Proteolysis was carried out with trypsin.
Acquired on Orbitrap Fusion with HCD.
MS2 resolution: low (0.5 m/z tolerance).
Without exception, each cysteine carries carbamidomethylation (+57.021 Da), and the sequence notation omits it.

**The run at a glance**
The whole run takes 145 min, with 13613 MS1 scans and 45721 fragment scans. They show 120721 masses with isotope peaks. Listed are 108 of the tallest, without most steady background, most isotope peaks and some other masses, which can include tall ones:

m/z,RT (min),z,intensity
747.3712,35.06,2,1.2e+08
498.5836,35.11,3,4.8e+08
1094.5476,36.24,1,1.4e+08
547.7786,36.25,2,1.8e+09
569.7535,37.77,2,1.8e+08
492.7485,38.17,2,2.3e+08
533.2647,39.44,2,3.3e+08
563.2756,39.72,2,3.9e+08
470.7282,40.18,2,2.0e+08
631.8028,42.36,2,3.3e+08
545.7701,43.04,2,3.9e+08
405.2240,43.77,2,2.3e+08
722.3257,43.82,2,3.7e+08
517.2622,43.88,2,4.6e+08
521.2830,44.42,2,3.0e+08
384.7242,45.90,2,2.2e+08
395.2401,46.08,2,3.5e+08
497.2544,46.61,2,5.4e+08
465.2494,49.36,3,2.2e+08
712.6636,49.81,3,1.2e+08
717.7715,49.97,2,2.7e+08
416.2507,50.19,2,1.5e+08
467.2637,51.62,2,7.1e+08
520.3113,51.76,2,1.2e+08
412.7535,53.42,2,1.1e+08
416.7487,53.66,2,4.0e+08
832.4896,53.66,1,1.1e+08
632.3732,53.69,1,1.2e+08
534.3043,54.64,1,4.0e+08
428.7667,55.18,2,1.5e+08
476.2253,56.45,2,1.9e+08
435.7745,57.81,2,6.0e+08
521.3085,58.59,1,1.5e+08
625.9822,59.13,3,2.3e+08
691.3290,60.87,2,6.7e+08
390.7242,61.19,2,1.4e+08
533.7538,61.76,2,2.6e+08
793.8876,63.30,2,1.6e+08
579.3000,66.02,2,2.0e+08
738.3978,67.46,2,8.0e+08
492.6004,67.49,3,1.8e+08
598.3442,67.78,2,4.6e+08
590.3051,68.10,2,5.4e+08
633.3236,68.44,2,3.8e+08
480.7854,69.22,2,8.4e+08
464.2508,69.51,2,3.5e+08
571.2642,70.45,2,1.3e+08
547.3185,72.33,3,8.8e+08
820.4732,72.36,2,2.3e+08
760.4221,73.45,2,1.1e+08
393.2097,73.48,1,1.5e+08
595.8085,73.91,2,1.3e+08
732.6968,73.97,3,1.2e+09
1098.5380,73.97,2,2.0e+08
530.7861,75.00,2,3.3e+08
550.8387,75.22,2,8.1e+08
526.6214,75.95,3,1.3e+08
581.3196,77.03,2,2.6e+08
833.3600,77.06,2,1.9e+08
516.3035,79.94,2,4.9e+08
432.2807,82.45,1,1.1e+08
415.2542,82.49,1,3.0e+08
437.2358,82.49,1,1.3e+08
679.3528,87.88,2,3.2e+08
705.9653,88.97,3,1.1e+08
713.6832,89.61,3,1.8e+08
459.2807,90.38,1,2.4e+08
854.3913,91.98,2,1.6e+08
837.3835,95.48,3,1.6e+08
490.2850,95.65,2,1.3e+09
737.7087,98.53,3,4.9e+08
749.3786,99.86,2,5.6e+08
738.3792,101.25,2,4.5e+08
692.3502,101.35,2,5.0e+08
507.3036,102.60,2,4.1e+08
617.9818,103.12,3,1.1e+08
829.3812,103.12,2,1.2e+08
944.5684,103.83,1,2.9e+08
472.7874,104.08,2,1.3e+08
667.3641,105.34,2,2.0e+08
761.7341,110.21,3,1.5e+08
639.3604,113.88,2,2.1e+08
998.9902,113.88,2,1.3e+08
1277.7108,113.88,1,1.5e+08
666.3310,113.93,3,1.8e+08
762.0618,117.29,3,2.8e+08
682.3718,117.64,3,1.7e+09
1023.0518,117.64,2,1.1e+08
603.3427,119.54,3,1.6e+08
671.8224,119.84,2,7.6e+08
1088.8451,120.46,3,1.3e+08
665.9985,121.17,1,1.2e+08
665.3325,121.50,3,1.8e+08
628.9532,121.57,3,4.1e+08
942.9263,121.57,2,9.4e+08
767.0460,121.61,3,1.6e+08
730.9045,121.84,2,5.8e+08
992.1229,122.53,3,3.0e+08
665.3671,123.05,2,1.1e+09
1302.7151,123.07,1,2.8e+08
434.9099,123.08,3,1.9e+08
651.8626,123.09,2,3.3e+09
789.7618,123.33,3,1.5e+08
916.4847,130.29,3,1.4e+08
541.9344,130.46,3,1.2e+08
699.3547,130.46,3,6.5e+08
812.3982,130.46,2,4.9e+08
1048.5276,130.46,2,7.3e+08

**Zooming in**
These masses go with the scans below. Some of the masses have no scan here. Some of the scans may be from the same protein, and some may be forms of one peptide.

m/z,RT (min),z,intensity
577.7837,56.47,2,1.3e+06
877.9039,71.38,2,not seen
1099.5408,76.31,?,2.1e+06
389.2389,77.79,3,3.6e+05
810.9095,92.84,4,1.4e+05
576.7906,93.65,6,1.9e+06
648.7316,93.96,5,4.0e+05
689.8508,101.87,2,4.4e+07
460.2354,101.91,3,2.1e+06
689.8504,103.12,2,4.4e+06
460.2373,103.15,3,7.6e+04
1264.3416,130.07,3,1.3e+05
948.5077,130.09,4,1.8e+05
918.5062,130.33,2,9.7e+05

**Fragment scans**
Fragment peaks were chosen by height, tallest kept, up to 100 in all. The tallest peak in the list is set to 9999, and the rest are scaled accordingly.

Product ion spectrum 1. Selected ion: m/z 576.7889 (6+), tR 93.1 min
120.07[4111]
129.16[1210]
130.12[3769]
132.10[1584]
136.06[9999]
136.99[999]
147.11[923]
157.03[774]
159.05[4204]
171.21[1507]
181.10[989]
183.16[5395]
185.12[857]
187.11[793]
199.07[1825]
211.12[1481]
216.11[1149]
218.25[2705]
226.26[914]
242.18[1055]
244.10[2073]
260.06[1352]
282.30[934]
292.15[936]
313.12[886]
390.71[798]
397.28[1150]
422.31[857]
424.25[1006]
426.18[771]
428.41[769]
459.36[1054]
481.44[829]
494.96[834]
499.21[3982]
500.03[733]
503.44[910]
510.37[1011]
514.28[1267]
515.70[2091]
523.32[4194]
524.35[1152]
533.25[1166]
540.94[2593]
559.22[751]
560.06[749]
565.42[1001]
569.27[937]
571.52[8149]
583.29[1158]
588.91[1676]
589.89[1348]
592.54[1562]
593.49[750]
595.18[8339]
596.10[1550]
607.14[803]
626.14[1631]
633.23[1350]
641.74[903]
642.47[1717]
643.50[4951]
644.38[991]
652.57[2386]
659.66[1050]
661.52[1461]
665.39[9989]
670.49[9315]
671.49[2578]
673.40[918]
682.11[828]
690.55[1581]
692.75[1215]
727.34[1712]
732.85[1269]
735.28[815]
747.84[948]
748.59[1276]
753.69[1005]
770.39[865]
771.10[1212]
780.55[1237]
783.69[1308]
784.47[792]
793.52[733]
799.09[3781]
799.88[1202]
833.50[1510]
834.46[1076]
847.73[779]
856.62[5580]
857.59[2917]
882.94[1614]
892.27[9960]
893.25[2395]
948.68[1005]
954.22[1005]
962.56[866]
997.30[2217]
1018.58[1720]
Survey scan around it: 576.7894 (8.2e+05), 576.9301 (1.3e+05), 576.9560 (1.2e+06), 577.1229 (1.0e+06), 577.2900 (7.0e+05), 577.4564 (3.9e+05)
Fragment ions: 120.07 -> imm F, 129.16 -> y1-H2O, 136.06 -> imm Y, 147.11 -> y1, 159.05 -> imm W, 171.21 -> a2, 199.07 -> b2, 218.25 -> y2, 390.71 -> y7++, 424.25 -> b5, 523.32 -> b6, 524.35 -> b6 iso1, 571.52 -> y16+++, 595.18 -> y17+++, 643.50 -> y6, 644.38 -> y6 iso1, 665.39 -> y19+++, 670.49 -> b7, 671.49 -> b7 iso1, 780.55 -> y7, 799.09 -> y15++, 833.50 -> b8, 847.73 -> y16-H2O++, 856.62 -> y16++, 892.27 -> y17++, 948.68 -> y18++, 997.30 -> y19++, 1018.58 -> b10
Candidate: TPPAGVFYQGWSATPIAN[Deamidated]GSLGHDIHHPRGDAK
How sure: strong

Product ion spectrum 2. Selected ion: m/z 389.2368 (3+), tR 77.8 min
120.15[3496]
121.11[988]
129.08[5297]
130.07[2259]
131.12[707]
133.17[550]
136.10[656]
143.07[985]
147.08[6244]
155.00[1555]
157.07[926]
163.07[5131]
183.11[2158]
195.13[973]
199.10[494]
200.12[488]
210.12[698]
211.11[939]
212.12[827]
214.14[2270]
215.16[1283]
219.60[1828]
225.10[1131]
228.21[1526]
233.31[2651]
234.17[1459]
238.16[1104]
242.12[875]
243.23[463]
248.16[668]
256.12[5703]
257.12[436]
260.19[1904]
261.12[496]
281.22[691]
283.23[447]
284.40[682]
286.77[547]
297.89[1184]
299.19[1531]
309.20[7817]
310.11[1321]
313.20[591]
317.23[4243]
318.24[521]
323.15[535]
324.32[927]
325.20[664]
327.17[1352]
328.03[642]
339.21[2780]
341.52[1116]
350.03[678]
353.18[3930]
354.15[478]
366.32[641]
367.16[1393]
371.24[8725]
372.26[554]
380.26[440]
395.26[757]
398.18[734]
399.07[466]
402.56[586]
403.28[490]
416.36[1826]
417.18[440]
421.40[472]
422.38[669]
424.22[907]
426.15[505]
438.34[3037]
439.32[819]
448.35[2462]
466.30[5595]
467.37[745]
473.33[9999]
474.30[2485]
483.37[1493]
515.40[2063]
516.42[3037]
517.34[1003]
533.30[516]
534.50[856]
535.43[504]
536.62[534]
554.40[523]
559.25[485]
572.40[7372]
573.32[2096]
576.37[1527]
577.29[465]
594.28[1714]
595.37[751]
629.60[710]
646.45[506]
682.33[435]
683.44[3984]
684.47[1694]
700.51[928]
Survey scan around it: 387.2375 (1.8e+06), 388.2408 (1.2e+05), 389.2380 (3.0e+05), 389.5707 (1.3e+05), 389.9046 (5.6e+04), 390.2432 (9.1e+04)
Fragment ions: 129.08 -> y1-H2O, 147.08 -> y1, 155.00 -> b2, 238.16 -> b3-H2O, 256.12 -> b3, 260.19 -> y2, 286.77 -> y6++, 297.89 -> b6++, 299.19 -> y3-H2O, 317.23 -> y3, 353.18 -> b4, 354.15 -> b4 iso1, 416.36 -> y4 or b9-H2O++, 466.30 -> b5, 467.37 -> b5 iso1, 473.33 -> y5, 474.30 -> y5 iso1, 572.40 -> y6, 573.32 -> y6 iso1, 594.28 -> b6, 595.37 -> b6 iso1, 700.51 -> y7
Candidate: PGTPLQVGVGLK
How sure: very strong

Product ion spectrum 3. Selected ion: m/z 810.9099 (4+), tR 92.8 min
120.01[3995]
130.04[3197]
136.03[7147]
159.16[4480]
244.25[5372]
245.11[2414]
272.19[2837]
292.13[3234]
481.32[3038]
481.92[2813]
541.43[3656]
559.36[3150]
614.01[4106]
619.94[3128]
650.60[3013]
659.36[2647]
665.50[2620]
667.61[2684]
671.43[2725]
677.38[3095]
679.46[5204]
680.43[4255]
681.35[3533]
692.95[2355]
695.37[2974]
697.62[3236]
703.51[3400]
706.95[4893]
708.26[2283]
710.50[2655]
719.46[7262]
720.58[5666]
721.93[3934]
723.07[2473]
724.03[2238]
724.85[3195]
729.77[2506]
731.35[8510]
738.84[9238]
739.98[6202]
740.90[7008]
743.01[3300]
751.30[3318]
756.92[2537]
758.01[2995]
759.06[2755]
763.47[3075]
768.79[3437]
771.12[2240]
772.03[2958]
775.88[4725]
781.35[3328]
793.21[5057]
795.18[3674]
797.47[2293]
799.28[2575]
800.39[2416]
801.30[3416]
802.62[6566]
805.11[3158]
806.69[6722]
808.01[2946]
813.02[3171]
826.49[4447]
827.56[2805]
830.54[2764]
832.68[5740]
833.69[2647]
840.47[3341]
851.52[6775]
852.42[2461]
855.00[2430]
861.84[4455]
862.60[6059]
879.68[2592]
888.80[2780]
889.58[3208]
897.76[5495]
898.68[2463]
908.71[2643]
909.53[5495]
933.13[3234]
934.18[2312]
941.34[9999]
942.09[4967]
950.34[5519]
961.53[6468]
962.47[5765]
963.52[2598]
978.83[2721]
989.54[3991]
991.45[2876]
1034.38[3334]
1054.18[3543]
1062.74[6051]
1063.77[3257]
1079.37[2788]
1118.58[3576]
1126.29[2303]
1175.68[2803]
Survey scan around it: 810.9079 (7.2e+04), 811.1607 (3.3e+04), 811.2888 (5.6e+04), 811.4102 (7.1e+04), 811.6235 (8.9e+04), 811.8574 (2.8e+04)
Fragment ions: 120.01 -> imm F, 136.03 -> imm Y, 159.16 -> imm W, 272.19 -> y2, 541.43 -> y15+++ or y9++, 559.36 -> b10++, 659.36 -> y5, 679.46 -> b7, 806.69 -> precursor-H2O++++, 826.49 -> b8, 827.56 -> b8 iso1, 855.00 -> y23+++, 861.84 -> y16++ or b25+++, 897.76 -> y17++, 941.34 -> y18++, 989.54 -> b9, 1034.38 -> y19++, 1062.74 -> y20++
Candidate: RTPPAGVFYQGWSATPIAN[Deamidated]GSLGHDIHHPR
How sure: very weak

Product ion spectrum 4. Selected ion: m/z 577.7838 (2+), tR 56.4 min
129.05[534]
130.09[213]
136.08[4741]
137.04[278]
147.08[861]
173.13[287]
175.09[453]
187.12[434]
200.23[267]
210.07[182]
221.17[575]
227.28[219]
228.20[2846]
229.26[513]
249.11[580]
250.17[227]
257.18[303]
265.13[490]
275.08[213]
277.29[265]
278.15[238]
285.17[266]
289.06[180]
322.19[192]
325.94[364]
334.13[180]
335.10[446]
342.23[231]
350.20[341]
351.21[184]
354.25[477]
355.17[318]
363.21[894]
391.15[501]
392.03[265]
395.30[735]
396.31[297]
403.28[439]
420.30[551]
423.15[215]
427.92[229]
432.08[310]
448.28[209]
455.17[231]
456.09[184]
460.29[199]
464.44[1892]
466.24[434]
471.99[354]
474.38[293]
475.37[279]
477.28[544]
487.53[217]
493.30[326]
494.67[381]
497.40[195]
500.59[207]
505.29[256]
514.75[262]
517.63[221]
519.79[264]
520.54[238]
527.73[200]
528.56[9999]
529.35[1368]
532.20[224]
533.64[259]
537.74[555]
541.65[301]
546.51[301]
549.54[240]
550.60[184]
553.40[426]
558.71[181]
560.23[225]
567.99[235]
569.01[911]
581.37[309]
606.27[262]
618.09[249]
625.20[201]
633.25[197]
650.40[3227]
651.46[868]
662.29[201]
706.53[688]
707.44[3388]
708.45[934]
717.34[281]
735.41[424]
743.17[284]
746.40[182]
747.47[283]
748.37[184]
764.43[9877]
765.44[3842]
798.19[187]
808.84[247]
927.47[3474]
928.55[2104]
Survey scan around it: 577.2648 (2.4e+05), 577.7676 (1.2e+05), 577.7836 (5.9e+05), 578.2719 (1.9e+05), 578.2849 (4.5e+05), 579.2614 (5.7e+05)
Fragment ions: 147.08 -> y1, 363.21 -> a3, 420.30 -> a4, 505.29 -> b5, 569.01 -> precursor-H2O++, 650.40 -> y6, 651.46 -> y6 iso1, 707.44 -> y7, 708.45 -> y7 iso1, 764.43 -> y8, 765.44 -> y8 iso1
Candidate: MMKGGMAGLMK
How sure: strong

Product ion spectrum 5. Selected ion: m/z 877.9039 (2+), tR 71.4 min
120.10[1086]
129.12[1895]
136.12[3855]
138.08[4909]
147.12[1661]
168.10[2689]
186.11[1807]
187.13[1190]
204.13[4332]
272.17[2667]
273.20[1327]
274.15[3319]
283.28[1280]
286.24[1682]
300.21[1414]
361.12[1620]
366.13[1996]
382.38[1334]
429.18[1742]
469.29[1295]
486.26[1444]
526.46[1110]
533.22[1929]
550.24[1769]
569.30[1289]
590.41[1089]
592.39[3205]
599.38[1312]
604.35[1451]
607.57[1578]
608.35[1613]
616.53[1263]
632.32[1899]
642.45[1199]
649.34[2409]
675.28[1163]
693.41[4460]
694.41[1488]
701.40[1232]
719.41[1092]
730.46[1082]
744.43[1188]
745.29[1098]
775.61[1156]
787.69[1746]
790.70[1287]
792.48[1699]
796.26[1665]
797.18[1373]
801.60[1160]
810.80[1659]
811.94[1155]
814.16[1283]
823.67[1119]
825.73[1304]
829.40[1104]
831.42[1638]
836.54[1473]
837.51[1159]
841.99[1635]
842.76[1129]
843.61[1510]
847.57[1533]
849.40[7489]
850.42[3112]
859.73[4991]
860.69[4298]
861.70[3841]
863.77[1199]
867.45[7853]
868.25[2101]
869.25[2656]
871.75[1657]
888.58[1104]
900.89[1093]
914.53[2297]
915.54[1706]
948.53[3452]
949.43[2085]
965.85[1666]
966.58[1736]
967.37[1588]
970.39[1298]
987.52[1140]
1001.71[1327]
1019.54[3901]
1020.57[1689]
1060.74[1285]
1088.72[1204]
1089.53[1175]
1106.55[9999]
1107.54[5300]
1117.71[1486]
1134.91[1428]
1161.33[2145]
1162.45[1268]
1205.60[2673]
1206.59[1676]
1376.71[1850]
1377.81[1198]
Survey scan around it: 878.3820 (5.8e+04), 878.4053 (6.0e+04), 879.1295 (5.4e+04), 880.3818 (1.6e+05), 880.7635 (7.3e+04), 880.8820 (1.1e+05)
Fragment ions: 120.10 -> y1, 361.12 -> b3-H2O, 429.18 -> y4, 533.22 -> b5-NH3, 550.24 -> b5, 592.39 -> y5, 632.32 -> b6-NH3, 649.34 -> b6, 675.28 -> y6-H2O, 693.41 -> y6, 694.41 -> y6 iso1, 719.41 -> b7-NH3, 792.48 -> y7, 831.42 -> y8-H2O, 849.40 -> y8, 850.42 -> y8 iso1, 948.53 -> y9, 949.43 -> y9 iso1, 1019.54 -> y10, 1020.57 -> y10 iso1, 1106.55 -> y11, 1107.54 -> y11 iso1, 1205.60 -> y12, 1206.59 -> y12 iso1, 1376.71 -> y14, 1377.81 -> y14 iso1
Candidate: YSQGNVSAVGVTYDGHT
How sure: very strong

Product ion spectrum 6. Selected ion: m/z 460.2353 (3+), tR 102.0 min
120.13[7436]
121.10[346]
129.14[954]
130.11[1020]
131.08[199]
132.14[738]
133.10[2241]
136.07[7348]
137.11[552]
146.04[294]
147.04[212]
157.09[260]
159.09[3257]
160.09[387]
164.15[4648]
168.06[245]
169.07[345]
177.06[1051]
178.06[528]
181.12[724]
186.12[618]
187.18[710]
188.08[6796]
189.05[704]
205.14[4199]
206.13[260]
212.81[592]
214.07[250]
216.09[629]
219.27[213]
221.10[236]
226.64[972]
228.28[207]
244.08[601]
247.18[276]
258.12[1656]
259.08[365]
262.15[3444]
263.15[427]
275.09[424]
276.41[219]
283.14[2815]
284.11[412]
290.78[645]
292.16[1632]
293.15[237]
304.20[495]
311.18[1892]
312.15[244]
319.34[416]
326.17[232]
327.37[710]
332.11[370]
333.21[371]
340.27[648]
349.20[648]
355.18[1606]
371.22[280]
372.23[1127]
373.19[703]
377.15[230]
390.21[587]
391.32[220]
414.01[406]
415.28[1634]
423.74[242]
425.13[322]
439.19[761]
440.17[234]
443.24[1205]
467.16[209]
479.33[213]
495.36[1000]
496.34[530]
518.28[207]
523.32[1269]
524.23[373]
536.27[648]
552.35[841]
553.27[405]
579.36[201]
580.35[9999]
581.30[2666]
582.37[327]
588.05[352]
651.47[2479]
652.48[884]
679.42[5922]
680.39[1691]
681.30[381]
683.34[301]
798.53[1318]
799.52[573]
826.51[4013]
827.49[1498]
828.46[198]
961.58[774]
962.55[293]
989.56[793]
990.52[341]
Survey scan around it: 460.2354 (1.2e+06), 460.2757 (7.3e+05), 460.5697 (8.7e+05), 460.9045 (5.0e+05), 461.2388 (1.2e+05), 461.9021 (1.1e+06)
Fragment ions: 120.13 -> imm F, 129.14 -> a1, 136.07 -> imm Y, 159.09 -> imm W, 205.14 -> y1, 226.64 -> b4++, 244.08 -> y2-H2O, 258.12 -> b2, 262.15 -> y2, 340.27 -> b7++, 355.18 -> b3, 372.23 -> y3-H2O, 390.21 -> y3, 391.32 -> y3 iso1, 495.36 -> b9++ or a5, 523.32 -> b5, 524.23 -> b5 iso1, 536.27 -> y4-NH3, 552.35 -> a6 or y10-H2O++, 580.35 -> b6, 581.30 -> b6 iso1, 679.42 -> b7, 680.39 -> b7 iso1, 683.34 -> y5-NH3, 826.51 -> b8, 827.49 -> b8 iso1, 989.56 -> b9, 990.52 -> b9 iso1
Candidate: RTPPAGVFYQGW
How sure: very strong

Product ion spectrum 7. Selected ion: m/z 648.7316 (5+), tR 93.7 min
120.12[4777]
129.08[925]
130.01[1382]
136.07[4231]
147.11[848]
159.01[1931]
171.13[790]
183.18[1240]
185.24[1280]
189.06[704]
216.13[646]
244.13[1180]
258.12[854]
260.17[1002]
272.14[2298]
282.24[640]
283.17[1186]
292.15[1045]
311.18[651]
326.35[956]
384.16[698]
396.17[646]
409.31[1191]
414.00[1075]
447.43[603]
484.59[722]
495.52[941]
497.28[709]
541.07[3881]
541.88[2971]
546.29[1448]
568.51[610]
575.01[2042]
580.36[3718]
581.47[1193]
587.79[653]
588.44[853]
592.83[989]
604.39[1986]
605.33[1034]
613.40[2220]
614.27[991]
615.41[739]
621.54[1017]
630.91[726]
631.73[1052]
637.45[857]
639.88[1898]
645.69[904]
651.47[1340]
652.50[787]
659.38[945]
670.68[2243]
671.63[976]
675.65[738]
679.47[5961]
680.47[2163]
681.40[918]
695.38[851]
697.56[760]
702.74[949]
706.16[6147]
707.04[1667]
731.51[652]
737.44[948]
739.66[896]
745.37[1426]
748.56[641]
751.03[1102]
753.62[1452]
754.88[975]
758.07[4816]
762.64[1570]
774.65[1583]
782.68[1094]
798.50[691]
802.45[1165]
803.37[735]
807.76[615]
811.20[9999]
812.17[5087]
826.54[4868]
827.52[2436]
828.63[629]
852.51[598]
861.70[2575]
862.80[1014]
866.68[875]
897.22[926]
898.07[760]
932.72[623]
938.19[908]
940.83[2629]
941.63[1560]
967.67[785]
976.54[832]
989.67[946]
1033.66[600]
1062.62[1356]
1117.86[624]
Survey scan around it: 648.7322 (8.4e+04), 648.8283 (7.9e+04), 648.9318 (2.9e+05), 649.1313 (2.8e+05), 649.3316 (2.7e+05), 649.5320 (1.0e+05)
Compared with scan 6, the neutral mass is about 1860.94 Da heavier. Recurring here: scan 6's b6, b7, b8 and b9.
Fragment ions: 120.12 -> imm F, 136.07 -> imm Y, 272.14 -> y2, 409.31 -> y3, 414.00 -> b8++, 495.52 -> b9++, 541.07 -> y15+++, 546.29 -> y4, 580.36 -> b6, 581.47 -> b6 iso1, 587.79 -> b11++, 613.40 -> y11++, 651.47 -> a7, 659.38 -> y5, 679.47 -> b7, 680.47 -> b7 iso1, 706.16 -> y13++, 762.64 -> y14++, 798.50 -> a8, 811.20 -> y15++, 826.54 -> b8, 827.52 -> b8 iso1, 852.51 -> y16-H2O++, 861.70 -> y16++, 897.22 -> y17++, 940.83 -> y18++, 989.67 -> b9, 1033.66 -> y19++
Candidate: RTPPAGVFYQGWSATPIANGSLGHDIHHPR
How sure: very strong

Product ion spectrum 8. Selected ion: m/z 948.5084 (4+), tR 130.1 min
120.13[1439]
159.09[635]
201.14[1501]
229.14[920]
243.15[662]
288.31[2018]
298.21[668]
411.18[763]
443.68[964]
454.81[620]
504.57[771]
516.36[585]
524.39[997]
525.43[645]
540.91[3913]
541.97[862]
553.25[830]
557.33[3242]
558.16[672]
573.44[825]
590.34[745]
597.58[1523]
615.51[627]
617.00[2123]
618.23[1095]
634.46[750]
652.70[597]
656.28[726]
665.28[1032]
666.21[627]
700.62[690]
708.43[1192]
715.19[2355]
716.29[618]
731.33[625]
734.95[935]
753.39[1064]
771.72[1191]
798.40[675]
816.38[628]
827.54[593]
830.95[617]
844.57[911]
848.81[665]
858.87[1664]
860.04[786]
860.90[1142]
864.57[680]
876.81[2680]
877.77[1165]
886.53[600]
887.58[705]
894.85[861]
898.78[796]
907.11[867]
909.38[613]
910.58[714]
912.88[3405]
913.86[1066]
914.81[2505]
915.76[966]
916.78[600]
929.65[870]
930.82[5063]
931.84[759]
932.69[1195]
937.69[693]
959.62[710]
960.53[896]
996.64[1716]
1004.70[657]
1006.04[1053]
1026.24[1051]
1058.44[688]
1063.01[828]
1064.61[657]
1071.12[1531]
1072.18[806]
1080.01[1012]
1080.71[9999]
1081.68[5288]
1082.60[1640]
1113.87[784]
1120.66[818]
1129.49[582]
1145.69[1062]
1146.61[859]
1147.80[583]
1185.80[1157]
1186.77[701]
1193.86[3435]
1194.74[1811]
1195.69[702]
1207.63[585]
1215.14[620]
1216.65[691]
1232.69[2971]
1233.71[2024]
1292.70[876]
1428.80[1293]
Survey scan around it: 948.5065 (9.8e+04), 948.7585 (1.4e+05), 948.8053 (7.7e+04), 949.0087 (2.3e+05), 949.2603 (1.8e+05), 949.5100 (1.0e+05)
Fragment ions: 159.09 -> imm W, 201.14 -> a2, 229.14 -> b2, 288.31 -> y2, 298.21 -> b3-H2O, 540.91 -> y10++, 557.33 -> y5, 558.16 -> y5 iso1, 573.44 -> b9++, 597.58 -> y11++, 617.00 -> b10++, 715.19 -> b12++, 771.72 -> b13++, 798.40 -> y7, 864.57 -> b15++, 959.62 -> b8, 1080.01 -> b19++, 1080.71 -> y10, 1081.68 -> y10 iso1, 1145.69 -> b9, 1146.61 -> b9 iso1, 1193.86 -> b21++ or y11, 1232.69 -> b10, 1233.71 -> b10 iso1, 1292.70 -> y12, 1428.80 -> b12
Candidate: DLSLNRPYWSPVIEGDTLTVELVLPANLQPGDLR
How sure: very strong

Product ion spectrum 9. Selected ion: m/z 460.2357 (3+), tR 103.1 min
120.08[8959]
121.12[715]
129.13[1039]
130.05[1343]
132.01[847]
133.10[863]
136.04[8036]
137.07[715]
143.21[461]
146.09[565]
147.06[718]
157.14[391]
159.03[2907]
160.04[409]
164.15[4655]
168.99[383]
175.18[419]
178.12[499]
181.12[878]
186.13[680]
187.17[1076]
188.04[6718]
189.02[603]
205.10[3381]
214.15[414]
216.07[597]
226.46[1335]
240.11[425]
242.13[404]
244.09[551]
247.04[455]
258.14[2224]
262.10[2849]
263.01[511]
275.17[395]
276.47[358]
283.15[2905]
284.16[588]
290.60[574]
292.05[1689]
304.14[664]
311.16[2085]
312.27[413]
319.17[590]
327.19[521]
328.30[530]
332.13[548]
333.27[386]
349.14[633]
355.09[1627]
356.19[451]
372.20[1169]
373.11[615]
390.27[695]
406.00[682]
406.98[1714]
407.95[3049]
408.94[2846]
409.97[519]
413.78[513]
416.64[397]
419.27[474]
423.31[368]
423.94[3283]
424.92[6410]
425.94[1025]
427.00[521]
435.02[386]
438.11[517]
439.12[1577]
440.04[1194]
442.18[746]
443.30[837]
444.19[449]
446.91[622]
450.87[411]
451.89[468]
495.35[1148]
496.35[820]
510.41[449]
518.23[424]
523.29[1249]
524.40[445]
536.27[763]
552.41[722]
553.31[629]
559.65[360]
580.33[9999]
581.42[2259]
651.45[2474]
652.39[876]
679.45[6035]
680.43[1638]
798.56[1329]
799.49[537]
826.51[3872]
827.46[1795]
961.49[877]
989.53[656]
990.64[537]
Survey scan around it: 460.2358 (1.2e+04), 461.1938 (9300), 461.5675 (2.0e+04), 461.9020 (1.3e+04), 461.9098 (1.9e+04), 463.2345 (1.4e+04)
Same precursor as scan 6. The peaks in common include scan 6's b5, b6, b7, b8, b9, y1, y2 and y3.
Fragment ions: 120.08 -> imm F, 129.13 -> a1, 130.05 -> b2++, 136.04 -> imm Y, 159.03 -> imm W, 205.10 -> y1, 240.11 -> b2-H2O, 244.09 -> y2-H2O, 258.14 -> b2, 262.10 -> y2, 327.19 -> a3, 355.09 -> b3, 356.19 -> b3 iso1, 372.20 -> y3-H2O, 390.27 -> y3, 413.78 -> b8++, 495.35 -> b9++ or a5, 523.29 -> b5, 524.40 -> b5 iso1, 580.33 -> b6, 581.42 -> b6 iso1, 679.45 -> b7, 680.43 -> b7 iso1, 826.51 -> b8, 827.46 -> b8 iso1, 989.53 -> b9
Candidate: RTPPAGVFYQGW
How sure: very strong

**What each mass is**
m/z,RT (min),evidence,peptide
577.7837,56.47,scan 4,MMKGGMAGLMK
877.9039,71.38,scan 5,YSQGNVSAVGVTYDGHT
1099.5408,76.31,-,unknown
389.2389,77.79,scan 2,PGTPLQVGVGLK
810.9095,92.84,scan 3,RTPPAGVFYQGWSATPIAN[Deamidated]GSLGHDIHHPR (only a guess)
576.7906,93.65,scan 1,TPPAGVFYQGWSATPIAN[Deamidated]GSLGHDIHHPRGDAK
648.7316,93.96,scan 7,RTPPAGVFYQGWSATPIANGSLGHDIHHPR
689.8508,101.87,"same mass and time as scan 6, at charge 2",RTPPAGVFYQGW
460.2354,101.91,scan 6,RTPPAGVFYQGW
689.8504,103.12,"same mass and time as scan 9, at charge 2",RTPPAGVFYQGW
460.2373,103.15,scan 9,RTPPAGVFYQGW
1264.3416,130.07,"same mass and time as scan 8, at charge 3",DLSLNRPYWSPVIEGDTLTVELVLPANLQPGDLR
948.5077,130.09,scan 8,DLSLNRPYWSPVIEGDTLTVELVLPANLQPGDLR
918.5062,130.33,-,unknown